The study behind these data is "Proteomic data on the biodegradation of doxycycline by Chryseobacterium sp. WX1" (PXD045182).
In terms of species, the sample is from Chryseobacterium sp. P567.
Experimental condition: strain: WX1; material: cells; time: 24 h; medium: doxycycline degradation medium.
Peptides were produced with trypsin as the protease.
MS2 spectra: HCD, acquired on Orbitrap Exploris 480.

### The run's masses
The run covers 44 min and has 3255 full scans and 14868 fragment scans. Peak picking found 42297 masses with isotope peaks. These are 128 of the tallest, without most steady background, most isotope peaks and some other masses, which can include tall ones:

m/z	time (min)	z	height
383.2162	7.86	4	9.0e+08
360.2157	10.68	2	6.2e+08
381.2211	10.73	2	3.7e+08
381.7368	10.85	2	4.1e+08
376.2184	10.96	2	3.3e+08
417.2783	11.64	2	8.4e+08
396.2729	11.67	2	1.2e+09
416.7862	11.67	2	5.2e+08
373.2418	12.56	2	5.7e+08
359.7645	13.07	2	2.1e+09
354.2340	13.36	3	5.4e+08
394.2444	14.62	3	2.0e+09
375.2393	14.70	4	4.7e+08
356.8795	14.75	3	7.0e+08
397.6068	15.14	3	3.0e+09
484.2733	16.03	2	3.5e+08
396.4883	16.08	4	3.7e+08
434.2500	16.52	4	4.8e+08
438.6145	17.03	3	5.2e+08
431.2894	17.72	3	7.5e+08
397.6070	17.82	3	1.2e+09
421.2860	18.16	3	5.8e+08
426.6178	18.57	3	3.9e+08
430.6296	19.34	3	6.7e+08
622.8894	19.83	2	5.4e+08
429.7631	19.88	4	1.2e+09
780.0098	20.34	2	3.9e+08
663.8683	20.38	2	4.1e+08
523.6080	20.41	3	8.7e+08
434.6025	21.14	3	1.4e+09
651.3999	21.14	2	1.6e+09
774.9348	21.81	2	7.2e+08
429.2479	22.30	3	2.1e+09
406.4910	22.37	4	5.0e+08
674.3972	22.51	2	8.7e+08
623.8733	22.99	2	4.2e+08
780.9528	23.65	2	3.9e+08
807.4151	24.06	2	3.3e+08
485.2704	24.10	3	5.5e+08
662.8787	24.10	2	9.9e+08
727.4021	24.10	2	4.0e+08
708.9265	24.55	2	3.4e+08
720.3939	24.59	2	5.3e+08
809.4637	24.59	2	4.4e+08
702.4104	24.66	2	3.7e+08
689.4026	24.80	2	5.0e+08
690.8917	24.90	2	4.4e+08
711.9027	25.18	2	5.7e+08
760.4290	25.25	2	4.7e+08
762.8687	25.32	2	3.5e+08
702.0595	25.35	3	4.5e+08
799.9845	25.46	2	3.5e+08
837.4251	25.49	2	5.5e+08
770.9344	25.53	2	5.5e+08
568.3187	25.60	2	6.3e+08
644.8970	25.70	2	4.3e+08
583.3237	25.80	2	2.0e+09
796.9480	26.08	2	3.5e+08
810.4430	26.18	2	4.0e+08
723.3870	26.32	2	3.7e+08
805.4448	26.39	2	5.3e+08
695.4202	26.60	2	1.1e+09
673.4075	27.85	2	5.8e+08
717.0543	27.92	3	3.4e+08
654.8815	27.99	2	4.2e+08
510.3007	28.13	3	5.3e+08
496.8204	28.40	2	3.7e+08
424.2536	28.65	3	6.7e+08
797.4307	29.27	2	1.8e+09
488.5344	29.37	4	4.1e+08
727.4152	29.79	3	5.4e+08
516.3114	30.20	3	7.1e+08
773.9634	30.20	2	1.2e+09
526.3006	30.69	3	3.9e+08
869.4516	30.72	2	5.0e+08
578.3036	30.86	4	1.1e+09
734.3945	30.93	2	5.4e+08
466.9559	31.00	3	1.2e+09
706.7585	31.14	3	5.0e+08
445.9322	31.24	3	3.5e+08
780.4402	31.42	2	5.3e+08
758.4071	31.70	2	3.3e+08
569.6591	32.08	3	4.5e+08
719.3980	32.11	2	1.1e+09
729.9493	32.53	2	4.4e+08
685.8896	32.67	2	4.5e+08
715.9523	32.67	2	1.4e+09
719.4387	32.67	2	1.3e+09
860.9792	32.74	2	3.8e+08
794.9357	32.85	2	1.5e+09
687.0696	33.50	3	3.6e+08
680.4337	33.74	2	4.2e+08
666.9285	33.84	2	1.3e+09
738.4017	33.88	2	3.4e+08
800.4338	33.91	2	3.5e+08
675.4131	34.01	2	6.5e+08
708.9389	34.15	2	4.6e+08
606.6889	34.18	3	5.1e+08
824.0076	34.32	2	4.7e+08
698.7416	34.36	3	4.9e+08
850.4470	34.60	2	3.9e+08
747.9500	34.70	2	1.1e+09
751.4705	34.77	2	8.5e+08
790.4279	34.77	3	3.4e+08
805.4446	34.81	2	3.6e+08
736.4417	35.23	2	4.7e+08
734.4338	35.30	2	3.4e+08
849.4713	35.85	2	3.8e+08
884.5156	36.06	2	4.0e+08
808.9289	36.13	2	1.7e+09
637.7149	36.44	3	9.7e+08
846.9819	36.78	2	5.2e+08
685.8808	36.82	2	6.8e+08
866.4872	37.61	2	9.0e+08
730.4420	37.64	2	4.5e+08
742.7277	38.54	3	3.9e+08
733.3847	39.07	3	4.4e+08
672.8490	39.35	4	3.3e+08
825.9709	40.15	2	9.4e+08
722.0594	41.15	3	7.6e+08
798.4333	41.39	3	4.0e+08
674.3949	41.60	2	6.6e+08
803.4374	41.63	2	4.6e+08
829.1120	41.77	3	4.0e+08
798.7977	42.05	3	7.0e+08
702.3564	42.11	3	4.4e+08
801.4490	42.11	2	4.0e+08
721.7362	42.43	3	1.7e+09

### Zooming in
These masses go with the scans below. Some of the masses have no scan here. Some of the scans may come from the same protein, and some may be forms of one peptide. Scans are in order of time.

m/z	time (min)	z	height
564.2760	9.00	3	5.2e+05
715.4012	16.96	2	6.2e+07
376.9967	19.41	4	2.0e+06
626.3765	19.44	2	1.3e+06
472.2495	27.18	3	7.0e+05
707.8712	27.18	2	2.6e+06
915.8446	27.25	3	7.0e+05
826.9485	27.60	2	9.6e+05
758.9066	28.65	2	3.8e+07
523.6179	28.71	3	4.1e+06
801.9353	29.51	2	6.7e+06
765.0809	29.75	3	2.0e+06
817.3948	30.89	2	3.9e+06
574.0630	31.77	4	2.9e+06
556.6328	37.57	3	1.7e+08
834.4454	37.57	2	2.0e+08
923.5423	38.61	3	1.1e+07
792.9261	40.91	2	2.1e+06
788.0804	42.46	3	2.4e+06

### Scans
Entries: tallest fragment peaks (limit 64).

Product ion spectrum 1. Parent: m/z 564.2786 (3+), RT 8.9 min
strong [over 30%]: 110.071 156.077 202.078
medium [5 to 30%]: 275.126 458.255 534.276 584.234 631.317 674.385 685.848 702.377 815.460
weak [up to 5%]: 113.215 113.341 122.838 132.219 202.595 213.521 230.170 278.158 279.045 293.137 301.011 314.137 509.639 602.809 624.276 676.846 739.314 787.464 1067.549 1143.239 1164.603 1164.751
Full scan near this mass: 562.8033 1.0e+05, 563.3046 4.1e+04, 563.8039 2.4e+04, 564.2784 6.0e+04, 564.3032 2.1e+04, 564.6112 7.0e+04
Fragment annotation: [(156.077, "y1"), (293.137, "y2"), (624.276, "y5"), (458.255, "b3"), (702.377, "b5"), (815.460, "b6"), (1067.549, "b8"), (534.276, "b8 2+"), (602.809, "b9 2+"), (631.317, "b10 2+"), (275.126, "y2-H2O"), (674.385, "a5"), (787.464, "a6"), (110.071, "H immonium"), (230.170, "cleaved tag")]
Leading candidate: [+229.1629]-GNGPFLHDHGHHH
P(correct): 85%
Not ruled out: [+229.1629]-GNGPFIHDHGHHH [15%]
Leucine and isoleucine cannot be told apart here.
Source protein: Uncharacterized protein (EU348_13520, A0A411DU85, Chryseobacterium indologenes)

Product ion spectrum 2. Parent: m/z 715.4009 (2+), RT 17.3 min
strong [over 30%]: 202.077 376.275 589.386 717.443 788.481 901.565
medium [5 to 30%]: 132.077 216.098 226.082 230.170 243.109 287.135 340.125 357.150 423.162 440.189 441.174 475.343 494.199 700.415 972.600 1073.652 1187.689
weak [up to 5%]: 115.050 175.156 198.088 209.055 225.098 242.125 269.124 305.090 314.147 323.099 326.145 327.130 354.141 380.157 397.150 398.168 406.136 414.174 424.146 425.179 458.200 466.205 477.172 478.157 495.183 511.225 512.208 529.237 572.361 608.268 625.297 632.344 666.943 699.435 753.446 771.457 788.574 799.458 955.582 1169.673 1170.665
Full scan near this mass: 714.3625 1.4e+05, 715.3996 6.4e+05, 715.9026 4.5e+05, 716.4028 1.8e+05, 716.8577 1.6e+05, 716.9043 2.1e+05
Fragment annotation: [(376.275, "y1"), (475.343, "y2"), (589.386, "y3"), (717.443, "y4"), (788.481, "y5"), (901.565, "y6"), (972.600, "y7"), (1073.652, "y8"), (1187.689, "y9"), (243.109, "b2"), (357.150, "b3"), (458.200, "b4"), (529.237, "b5"), (572.361, "y3-NH3"), (699.435, "y4-H2O"), (700.415, "y4-NH3"), (771.457, "y5-NH3"), (955.582, "y7-NH3"), (1169.673, "y9-H2O"), (1170.665, "y9-NH3"), (225.098, "b2-H2O"), (226.082, "b2-NH3"), (340.125, "b3-NH3"), (440.189, "b4-H2O"), (441.174, "b4-NH3"), (511.225, "b5-H2O"), (512.208, "b5-NH3"), (625.297, "b6-NH3"), (198.088, "NT-H2O internal"), (216.098, "NT internal"), (269.124, "NTA-H2O internal"), (287.135, "NTA internal"), (314.147, "AQN internal"), (230.170, "cleaved tag")]
Leading candidate: NQNTALAQNVK[+229.1629]
P(correct): 99%
Not ruled out: none
Source protein: Type VI secretion system baseplate subunit TssK (EU348_11190, A0A411DMX4, Chryseobacterium indologenes)

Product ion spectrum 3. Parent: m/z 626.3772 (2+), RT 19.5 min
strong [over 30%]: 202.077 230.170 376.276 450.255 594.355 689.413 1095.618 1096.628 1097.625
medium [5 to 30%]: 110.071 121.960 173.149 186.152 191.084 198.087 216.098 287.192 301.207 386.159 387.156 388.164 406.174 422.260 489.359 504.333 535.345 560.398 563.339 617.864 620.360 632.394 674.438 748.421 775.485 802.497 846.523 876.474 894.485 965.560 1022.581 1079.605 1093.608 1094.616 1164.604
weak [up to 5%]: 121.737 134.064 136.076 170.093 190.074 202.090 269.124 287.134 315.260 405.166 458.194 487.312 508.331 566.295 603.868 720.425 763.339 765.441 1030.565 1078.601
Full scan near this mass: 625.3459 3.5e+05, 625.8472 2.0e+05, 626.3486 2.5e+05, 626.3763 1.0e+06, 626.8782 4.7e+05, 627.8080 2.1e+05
Fragment annotation: [(376.276, "y1"), (504.333, "y2"), (632.394, "y3"), (689.413, "y4"), (802.497, "y5"), (965.560, "y6"), (287.192, "b1"), (450.255, "b2"), (563.339, "b3"), (620.360, "b4"), (748.421, "b5"), (876.474, "b6"), (487.312, "y2-NH3"), (422.260, "a2"), (535.345, "a3"), (720.425, "a5"), (617.864, "p-NH3 2+"), (136.076, "Y immonium"), (230.170, "cleaved tag")]
Leading candidate: [+229.1629]-GYIGQQK[+229.1629]
P(correct): 99%
Not ruled out: none
Source protein: DUF937 domain-containing protein (EU348_02055, A0A411DI01, Chryseobacterium indologenes)

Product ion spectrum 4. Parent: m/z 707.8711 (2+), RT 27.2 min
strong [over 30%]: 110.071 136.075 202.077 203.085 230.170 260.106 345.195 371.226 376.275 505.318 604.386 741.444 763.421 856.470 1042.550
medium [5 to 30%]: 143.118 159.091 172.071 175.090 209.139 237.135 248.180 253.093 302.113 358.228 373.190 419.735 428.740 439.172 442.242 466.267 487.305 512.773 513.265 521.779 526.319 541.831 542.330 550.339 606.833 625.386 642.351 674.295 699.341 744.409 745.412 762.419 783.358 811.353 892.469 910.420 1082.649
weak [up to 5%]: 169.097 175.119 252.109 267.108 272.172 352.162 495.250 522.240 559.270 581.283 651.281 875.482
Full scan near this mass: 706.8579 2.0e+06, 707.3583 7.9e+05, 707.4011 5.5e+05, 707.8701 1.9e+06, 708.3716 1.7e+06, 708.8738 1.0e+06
Fragment annotation: [(376.275, "y1"), (505.318, "y2"), (604.386, "y3"), (741.444, "y4"), (856.470, "y5"), (428.740, "y5 2+"), (1042.550, "y6"), (521.779, "y6 2+"), (606.833, "y8 2+"), (642.351, "y9 2+"), (203.085, "b2"), (260.106, "b3"), (373.190, "b4"), (559.270, "b5"), (674.295, "b6"), (811.353, "b7"), (910.420, "b8"), (487.305, "y2-H2O"), (419.735, "y5-H2O 2+"), (512.773, "y6-H2O 2+"), (513.265, "y6-NH3 2+"), (175.090, "a2"), (345.195, "a4"), (783.358, "a7"), (209.139, "HV-CO internal"), (237.135, "HV internal"), (253.093, "DH internal"), (302.113, "WD internal"), (352.162, "DHV internal"), (439.172, "WDH internal"), (110.071, "H immonium"), (159.091, "W immonium"), (230.170, "cleaved tag")]
Leading candidate: MAGIWDHVEK[+229.1629]
P(correct): 99%
Not ruled out: none
Source protein: Glutamine--fructose-6-phosphate aminotransferase [isomerizing] (glmS, A0A411DPV4, Chryseobacterium indologenes)

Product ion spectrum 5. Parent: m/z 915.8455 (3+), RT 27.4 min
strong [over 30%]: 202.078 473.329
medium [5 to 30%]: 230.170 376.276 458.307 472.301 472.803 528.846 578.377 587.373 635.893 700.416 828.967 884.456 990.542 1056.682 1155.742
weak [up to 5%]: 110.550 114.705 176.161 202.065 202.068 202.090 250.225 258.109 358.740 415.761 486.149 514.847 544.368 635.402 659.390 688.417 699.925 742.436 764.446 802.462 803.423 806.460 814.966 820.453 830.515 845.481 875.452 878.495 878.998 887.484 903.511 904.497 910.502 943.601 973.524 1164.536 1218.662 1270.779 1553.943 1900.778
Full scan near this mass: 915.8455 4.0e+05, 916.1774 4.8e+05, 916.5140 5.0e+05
Fragment annotation: [(376.276, "y1"), (473.329, "y2"), (587.373, "y3"), (688.417, "y4"), (802.462, "y5"), (903.511, "y6"), (990.542, "y7"), (1218.662, "y9"), (358.740, "b2 2+"), (830.515, "b3"), (415.761, "b3 2+"), (943.601, "b4"), (472.301, "b4 2+"), (1056.682, "b5"), (528.846, "b5 2+"), (1155.742, "b6"), (578.377, "b6 2+"), (1270.779, "b7"), (635.893, "b7 2+"), (700.416, "b8 2+"), (764.446, "b9 2+"), (828.967, "b10 2+"), (878.495, "b11 2+"), (973.524, "y7-NH3"), (820.453, "b10-NH3 2+"), (258.109, "EQ internal"), (230.170, "cleaved tag"), (472.803, "b4 2+ 13C"), (878.998, "b11 2+ 13C")]
Leading candidate: [+229.1629]-K[+229.1629]ENIIVN[+0.9840]EQEVSTNTNPK[+229.1629]
P(correct): 98%
Not ruled out: none
Source protein: Type VI secretion system baseplate subunit TssK (EU348_11190, A0A411DMX4, Chryseobacterium indologenes)

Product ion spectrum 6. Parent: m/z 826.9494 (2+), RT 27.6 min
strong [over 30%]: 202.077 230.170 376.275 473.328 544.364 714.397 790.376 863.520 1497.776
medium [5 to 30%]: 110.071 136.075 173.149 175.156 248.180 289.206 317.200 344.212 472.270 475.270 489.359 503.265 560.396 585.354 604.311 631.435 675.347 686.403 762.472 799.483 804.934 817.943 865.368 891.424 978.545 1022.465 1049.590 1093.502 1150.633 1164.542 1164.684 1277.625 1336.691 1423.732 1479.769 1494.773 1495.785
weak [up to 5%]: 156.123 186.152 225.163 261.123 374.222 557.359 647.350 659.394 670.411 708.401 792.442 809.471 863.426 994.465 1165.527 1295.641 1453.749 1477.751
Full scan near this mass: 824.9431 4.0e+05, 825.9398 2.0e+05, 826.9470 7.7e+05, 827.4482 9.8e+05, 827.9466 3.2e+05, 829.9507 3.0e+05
Fragment annotation: [(376.275, "y1"), (489.359, "y2"), (560.396, "y3"), (631.435, "y4"), (762.472, "y5"), (863.520, "y6"), (978.545, "y7"), (1049.590, "y8"), (1150.633, "y9"), (1336.691, "y11"), (317.200, "b1"), (374.222, "b2"), (503.265, "b3"), (604.311, "b4"), (675.347, "b5"), (790.376, "b6"), (891.424, "b7"), (1022.465, "b8"), (1093.502, "b9"), (1164.542, "b10"), (1277.625, "b11"), (289.206, "a1"), (475.270, "a3"), (647.350, "a5"), (863.426, "a7"), (994.465, "a8"), (817.943, "p-H2O 2+"), (230.170, "cleaved tag")]
Leading candidate: [+229.1629]-SGETADTMAALK[+229.1629]
P(correct): 99%
Not ruled out: none
Source protein: Glutamine--fructose-6-phosphate aminotransferase [isomerizing] (glmS, A0A411DPV4, Chryseobacterium indologenes)

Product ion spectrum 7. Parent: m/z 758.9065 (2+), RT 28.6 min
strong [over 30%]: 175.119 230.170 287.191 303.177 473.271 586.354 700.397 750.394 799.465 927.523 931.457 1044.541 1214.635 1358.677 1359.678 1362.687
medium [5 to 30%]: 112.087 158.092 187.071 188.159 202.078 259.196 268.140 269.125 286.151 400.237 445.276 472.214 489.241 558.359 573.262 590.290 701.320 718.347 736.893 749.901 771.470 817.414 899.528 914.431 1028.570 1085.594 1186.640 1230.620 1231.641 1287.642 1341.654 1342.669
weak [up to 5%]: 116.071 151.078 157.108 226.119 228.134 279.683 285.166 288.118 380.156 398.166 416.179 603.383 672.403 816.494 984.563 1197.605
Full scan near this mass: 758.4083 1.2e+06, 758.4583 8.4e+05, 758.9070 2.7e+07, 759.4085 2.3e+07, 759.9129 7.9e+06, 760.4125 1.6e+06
Fragment annotation: [(175.119, "y1"), (303.177, "y2"), (489.241, "y4"), (590.290, "y5"), (718.347, "y6"), (817.414, "y7"), (931.457, "y8"), (1044.541, "y9"), (1230.620, "y10"), (287.191, "b1"), (473.271, "b2"), (586.354, "b3"), (700.397, "b4"), (799.465, "b5"), (927.523, "b6"), (1028.570, "b7"), (1085.594, "b8"), (1214.635, "b9"), (157.108, "y1-H2O"), (158.092, "y1-NH3"), (285.166, "y2-H2O"), (286.151, "y2-NH3"), (472.214, "y4-NH3"), (573.262, "y5-NH3"), (701.320, "y6-NH3"), (914.431, "y8-NH3"), (1197.605, "b9-NH3"), (259.196, "a1"), (445.276, "a2"), (558.359, "a3"), (672.403, "a4"), (771.470, "a5"), (899.528, "a6"), (1186.640, "a9"), (749.901, "p-H2O 2+"), (750.394, "p-NH3 2+"), (187.071, "GE internal"), (228.134, "LN internal"), (288.118, "TGE internal"), (416.179, "QTGE internal"), (112.087, "R-NH3 immonium"), (230.170, "cleaved tag")]
Leading candidate: [+229.1629]-GWLNVQTGEQR
P(correct): 99%
Not ruled out: none
Source protein: Nucleotidyltransferase family protein (EG352_16340, A0AAD1DWH6, Chryseobacterium indologenes)

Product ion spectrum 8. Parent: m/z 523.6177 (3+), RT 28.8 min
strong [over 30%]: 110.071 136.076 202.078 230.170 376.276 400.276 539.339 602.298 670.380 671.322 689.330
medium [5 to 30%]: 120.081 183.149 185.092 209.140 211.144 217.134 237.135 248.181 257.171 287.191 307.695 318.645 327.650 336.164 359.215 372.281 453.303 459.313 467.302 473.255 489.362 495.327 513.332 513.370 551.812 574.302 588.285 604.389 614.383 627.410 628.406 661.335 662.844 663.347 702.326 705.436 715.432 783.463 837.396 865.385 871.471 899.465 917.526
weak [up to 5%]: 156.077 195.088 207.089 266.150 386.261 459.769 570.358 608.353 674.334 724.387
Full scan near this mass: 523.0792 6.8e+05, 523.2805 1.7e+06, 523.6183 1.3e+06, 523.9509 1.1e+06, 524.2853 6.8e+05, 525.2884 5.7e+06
Fragment annotation: [(376.276, "y1"), (539.339, "y2"), (670.380, "y3"), (783.463, "y4"), (359.215, "b1"), (473.255, "b2"), (602.298, "b3"), (689.330, "b4"), (899.465, "b6"), (671.322, "b4-H2O"), (574.302, "a3"), (661.335, "a4"), (871.471, "a6"), (183.149, "PL-CO internal"), (185.092, "SP internal"), (211.144, "PL internal"), (136.076, "Y immonium"), (230.170, "cleaved tag")]
Leading candidate: [+229.1629]-ENESPLMYK[+229.1629]
P(correct): 50%
Not ruled out: [+229.1629]-ENESPIMYK[+229.1629] [50%]
Leucine and isoleucine cannot be told apart here.
Source protein: Uncharacterized protein (EU348_12460, A0A411DNK4, Chryseobacterium indologenes)

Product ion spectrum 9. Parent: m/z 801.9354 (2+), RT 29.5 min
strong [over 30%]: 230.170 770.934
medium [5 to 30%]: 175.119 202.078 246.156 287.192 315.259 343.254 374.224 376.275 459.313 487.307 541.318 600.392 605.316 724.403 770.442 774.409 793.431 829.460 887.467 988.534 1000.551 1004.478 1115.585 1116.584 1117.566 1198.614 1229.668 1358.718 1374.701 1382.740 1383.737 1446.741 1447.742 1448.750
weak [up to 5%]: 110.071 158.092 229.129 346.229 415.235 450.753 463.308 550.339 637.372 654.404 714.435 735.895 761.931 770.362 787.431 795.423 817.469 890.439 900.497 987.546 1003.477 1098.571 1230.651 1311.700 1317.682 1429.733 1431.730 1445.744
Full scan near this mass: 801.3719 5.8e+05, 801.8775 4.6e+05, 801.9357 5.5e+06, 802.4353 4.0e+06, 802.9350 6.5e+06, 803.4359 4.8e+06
Fragment annotation: [(175.119, "y1"), (246.156, "y2"), (774.409, "y7"), (1003.477, "y9"), (287.192, "b1"), (374.224, "b2"), (487.307, "b3"), (600.392, "b4"), (714.435, "b5"), (829.460, "b6"), (900.497, "b7"), (1115.585, "b9"), (158.092, "y1-NH3"), (229.129, "y2-NH3"), (1098.571, "b9-NH3"), (346.229, "a2"), (459.313, "a3"), (230.170, "cleaved tag")]
Leading candidate: [+229.1629]-GSILNDASQIEAR
P(correct): 99%
Not ruled out: none
Source protein: DUF937 domain-containing protein (EU348_02055, A0A411DI01, Chryseobacterium indologenes)

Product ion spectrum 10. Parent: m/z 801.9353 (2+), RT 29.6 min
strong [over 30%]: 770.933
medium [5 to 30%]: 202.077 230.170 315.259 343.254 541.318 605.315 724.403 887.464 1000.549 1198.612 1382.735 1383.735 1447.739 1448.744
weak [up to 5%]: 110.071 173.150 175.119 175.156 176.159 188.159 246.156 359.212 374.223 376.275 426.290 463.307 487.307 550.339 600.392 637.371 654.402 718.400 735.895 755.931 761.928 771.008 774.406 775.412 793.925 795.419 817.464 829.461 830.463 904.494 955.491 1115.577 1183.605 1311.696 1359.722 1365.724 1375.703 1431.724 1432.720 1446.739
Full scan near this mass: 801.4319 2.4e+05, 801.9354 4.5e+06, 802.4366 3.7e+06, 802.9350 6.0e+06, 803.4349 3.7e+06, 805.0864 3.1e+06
Same precursor as scan 9 and at about the same time. Recurring here: scan 9's b2, b3, b4, b6, y1, y2 and y7.
Fragment annotation: [(175.119, "y1"), (246.156, "y2"), (774.406, "y7"), (374.223, "b2"), (487.307, "b3"), (600.392, "b4"), (829.461, "b6"), (230.170, "cleaved tag")]
Leading candidate: [+229.1629]-GSILNDASQIEAR
P(correct): 90%
Not ruled out: none
Source protein: DUF937 domain-containing protein (EU348_02055, A0A411DI01, Chryseobacterium indologenes)

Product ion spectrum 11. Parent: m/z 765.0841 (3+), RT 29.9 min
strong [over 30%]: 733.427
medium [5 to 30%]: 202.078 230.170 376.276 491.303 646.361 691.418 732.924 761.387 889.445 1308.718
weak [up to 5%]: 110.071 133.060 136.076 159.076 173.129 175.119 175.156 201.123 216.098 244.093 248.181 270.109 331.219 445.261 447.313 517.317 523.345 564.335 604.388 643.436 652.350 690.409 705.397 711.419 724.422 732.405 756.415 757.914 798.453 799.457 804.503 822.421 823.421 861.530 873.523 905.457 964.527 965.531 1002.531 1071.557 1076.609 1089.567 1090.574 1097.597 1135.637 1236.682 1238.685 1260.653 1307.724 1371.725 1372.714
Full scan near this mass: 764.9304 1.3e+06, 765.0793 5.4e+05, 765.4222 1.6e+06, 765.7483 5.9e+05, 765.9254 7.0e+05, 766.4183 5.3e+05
Fragment annotation: [(376.276, "y1"), (491.303, "y2"), (604.388, "y3"), (691.418, "y4"), (804.503, "y5"), (861.530, "y6"), (1076.609, "y8"), (517.317, "b3"), (646.361, "b4"), (761.387, "b5"), (889.445, "b6"), (1002.531, "b7"), (1089.567, "b8"), (1071.557, "b8-H2O"), (230.170, "cleaved tag"), (1090.574, "b8 13C")]
Leading candidate: [+229.1629]-STVEN[+0.9840]QLSQNTGISIDK[+229.1629]
P(correct): 98%
Not ruled out: none
Source protein: DUF937 domain-containing protein (EU348_02055, A0A411DI01, Chryseobacterium indologenes)

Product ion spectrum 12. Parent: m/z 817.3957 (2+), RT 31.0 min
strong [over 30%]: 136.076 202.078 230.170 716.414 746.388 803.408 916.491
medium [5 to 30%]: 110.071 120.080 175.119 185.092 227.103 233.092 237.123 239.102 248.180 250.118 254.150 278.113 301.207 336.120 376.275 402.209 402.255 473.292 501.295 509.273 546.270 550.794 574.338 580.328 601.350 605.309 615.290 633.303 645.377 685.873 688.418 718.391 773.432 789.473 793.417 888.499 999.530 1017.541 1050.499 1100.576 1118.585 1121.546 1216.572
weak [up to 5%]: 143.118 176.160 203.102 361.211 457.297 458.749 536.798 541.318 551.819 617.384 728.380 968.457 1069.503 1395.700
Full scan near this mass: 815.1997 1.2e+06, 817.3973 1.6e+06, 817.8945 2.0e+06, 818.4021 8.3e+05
Fragment annotation: [(239.102, "y2"), (546.270, "b3"), (633.303, "b4"), (746.388, "b5"), (803.408, "b6"), (916.491, "b7"), (1017.541, "b8"), (1118.585, "b9"), (1395.700, "b11"), (336.120, "y3-NH3"), (615.290, "b4-H2O"), (728.380, "b5-H2O"), (999.530, "b8-H2O"), (1100.576, "b9-H2O"), (605.309, "a4"), (718.391, "a5"), (888.499, "a7"), (136.076, "Y immonium"), (230.170, "cleaved tag")]
Leading candidate: [+229.1629]-DSNSLGITTYNYG
P(correct): 99%
Not ruled out: none
Source protein: Type VI secretion system baseplate subunit TssK (EU348_11190, A0A411DMX4, Chryseobacterium indologenes)

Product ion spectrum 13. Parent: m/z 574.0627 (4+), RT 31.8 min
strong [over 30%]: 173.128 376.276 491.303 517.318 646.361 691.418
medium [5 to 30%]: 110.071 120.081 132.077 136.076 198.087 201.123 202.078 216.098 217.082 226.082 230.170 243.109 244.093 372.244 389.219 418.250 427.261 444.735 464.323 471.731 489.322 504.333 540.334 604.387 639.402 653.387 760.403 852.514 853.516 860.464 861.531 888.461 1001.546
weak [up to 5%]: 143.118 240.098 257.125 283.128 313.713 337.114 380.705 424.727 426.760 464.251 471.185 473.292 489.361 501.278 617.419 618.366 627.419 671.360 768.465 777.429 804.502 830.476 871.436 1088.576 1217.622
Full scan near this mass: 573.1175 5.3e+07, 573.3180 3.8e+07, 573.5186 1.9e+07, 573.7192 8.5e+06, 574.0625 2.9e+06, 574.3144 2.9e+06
The same neutral mass as scan 11, at another charge, but 2 min later. A modification may sit on another residue here, which would move the fragments between the two sites. Shared peaks include scan 11's b3, b4, y1, y2, y3, y4, y5 and y6.
Fragment annotation: [(376.276, "y1"), (491.303, "y2"), (604.387, "y3"), (691.418, "y4"), (804.502, "y5"), (861.531, "y6"), (418.250, "b2"), (517.318, "b3"), (646.361, "b4"), (760.403, "b5"), (888.461, "b6"), (1001.546, "b7"), (1088.576, "b8"), (1217.622, "b9"), (473.292, "y2-H2O"), (871.436, "b6-NH3"), (489.322, "a3"), (618.366, "a4"), (860.464, "a6"), (173.128, "TV-CO internal"), (198.087, "NT-H2O internal"), (201.123, "TV internal"), (216.098, "NT internal"), (217.082, "SQ[+0.9840] internal"), (226.082, "EN-H2O internal"), (243.109, "NQ internal"), (244.093, "EN internal"), (230.170, "cleaved tag")]
Leading candidate: [+229.1629]-STVENQLSQ[+0.9840]NTGISIDK[+229.1629]
P(correct): 50%
Not ruled out: [+229.1629]-STVENQLSQN[+0.9840]TGISIDK[+229.1629] [40%]
Source protein: DUF937 domain-containing protein (EU348_02055, A0A411DI01, Chryseobacterium indologenes)

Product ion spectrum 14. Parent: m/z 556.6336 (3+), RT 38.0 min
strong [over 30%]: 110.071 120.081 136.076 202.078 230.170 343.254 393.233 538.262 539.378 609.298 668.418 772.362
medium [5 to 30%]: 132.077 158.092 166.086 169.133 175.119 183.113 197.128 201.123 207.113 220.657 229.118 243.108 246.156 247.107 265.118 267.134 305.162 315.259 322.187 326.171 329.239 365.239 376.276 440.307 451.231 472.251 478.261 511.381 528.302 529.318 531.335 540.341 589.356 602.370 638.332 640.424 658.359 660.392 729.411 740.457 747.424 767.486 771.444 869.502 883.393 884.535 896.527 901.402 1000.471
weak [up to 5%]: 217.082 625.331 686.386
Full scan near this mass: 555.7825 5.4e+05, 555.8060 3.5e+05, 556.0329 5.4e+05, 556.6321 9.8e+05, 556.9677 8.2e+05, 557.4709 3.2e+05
Fragment annotation: [(175.119, "y1"), (322.187, "y2"), (451.231, "y3"), (538.262, "y4"), (609.298, "y5"), (772.362, "y6"), (901.402, "y7"), (1000.471, "y8"), (343.254, "b1"), (440.307, "b2"), (539.378, "b3"), (668.418, "b4"), (767.486, "b5"), (896.527, "b6"), (158.092, "y1-NH3"), (305.162, "y2-NH3"), (883.393, "y7-H2O"), (315.259, "a1"), (511.381, "a3"), (640.424, "a4"), (169.133, "PV-CO internal"), (197.128, "PV internal"), (201.123, "VE-CO internal"), (217.082, "SE internal"), (229.118, "VE internal"), (326.171, "PVE internal"), (120.081, "F immonium"), (136.076, "Y immonium"), (230.170, "cleaved tag")]
Leading candidate: [+229.1629]-IPVEVEYASEFR
P(correct): 99%
Not ruled out: none
Source protein: Glutamine--fructose-6-phosphate aminotransferase [isomerizing] (glmS, A0A411DPV4, Chryseobacterium indologenes)

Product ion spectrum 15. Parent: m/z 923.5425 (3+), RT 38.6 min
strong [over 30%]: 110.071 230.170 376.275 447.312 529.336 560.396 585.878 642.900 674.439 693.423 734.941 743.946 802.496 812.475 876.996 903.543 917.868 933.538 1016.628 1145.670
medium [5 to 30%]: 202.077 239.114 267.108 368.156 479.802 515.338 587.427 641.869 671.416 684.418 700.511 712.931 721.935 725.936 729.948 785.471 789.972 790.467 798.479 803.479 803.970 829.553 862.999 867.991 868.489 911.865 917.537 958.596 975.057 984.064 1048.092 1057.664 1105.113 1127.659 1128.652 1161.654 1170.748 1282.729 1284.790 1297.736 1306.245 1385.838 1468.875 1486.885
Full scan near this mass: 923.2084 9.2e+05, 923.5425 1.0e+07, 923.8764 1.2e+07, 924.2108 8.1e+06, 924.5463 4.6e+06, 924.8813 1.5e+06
Fragment annotation: nothing assigned
Leading candidate: unassigned

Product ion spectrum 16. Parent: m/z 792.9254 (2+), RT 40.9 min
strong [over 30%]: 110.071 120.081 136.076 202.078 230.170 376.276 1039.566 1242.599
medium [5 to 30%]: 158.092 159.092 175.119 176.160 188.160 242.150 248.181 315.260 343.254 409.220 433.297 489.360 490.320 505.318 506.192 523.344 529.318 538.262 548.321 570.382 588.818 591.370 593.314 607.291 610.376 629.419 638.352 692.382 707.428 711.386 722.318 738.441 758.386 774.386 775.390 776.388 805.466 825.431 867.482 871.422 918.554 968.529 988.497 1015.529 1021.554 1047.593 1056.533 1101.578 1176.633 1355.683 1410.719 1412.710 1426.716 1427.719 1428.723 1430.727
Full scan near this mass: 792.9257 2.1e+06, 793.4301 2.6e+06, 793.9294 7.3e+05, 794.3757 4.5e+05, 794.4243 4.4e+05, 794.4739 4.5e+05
Fragment annotation: [(175.119, "y1"), (409.220, "y3"), (538.262, "y4"), (1056.533, "y8"), (1242.599, "y10"), (343.254, "b1"), (529.318, "b3"), (692.382, "b4"), (805.466, "b5"), (918.554, "b6"), (1047.593, "b7"), (1176.633, "b8"), (158.092, "y1-NH3"), (315.260, "a1"), (136.076, "Y immonium"), (230.170, "cleaved tag")]
Leading candidate: [+229.1629]-IGEYLIEEYAR
P(correct): 99%
Not ruled out: none
Source protein: Glutamine--fructose-6-phosphate aminotransferase [isomerizing] (glmS, A0A411DPV4, Chryseobacterium indologenes)

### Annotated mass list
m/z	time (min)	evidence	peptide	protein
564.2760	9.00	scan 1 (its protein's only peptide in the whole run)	[+229.1629]-GNGPFLHDHGHHH	Uncharacterized protein (A0A411DU85) (rests on one peptide)
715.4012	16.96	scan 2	NQNTALAQNVK[+229.1629]	Type VI secretion system baseplate subunit TssK (A0A411DMX4)
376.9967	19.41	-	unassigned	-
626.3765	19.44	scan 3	[+229.1629]-GYIGQQK[+229.1629]	DUF937 domain-containing protein (A0A411DI01)
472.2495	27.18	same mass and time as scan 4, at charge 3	MAGIWDHVEK[+229.1629]	glmS
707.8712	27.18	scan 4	MAGIWDHVEK[+229.1629]	glmS
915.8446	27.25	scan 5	[+229.1629]-K[+229.1629]ENIIVN[+0.9840]EQEVSTNTNPK[+229.1629]	Type VI secretion system baseplate subunit TssK (A0A411DMX4)
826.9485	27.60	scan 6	[+229.1629]-SGETADTMAALK[+229.1629]	glmS
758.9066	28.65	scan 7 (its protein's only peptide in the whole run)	[+229.1629]-GWLNVQTGEQR	Nucleotidyltransferase family protein (A0AAD1DWH6) (rests on one peptide)
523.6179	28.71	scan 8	[+229.1629]-ENESPLMYK[+229.1629] (I or L uncertain)	Uncharacterized protein (A0A411DNK4)
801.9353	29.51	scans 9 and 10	[+229.1629]-GSILNDASQIEAR	DUF937 domain-containing protein (A0A411DI01)
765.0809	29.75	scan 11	[+229.1629]-STVEN[+0.9840]QLSQNTGISIDK[+229.1629]	DUF937 domain-containing protein (A0A411DI01)
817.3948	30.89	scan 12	[+229.1629]-DSNSLGITTYNYG	Type VI secretion system baseplate subunit TssK (A0A411DMX4)
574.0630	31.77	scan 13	[+229.1629]-STVENQLSQ[+0.9840]NTGISIDK[+229.1629] (uncertain)	DUF937 domain-containing protein (A0A411DI01)
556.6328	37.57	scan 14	[+229.1629]-IPVEVEYASEFR	glmS
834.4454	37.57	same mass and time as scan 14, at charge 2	[+229.1629]-IPVEVEYASEFR	glmS
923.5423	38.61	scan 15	unassigned	-
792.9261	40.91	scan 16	[+229.1629]-IGEYLIEEYAR	glmS
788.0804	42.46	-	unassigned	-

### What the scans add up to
- Scans 2, 5 and 12: 3 peptides of Type VI secretion system baseplate subunit TssK (EU348_11190, A0A411DMX4, Chryseobacterium indologenes). These scans cover residues 36-48, 227-237 and 355-372 of its 379 residues.
- Scans 3, 9, 10, 11 and 13: 3 peptides of DUF937 domain-containing protein (EU348_02055, A0A411DI01, Chryseobacterium indologenes). These scans cover residues 68-80, 97-113 and 127-133 of its 218 residues.
- Scans 4, 6, 14 and 16: 4 peptides of Glutamine--fructose-6-phosphate aminotransferase [isomerizing] (glmS, A0A411DPV4, Chryseobacterium indologenes). These scans cover residues 287-296, 317-339 and 357-368 of its 617 residues.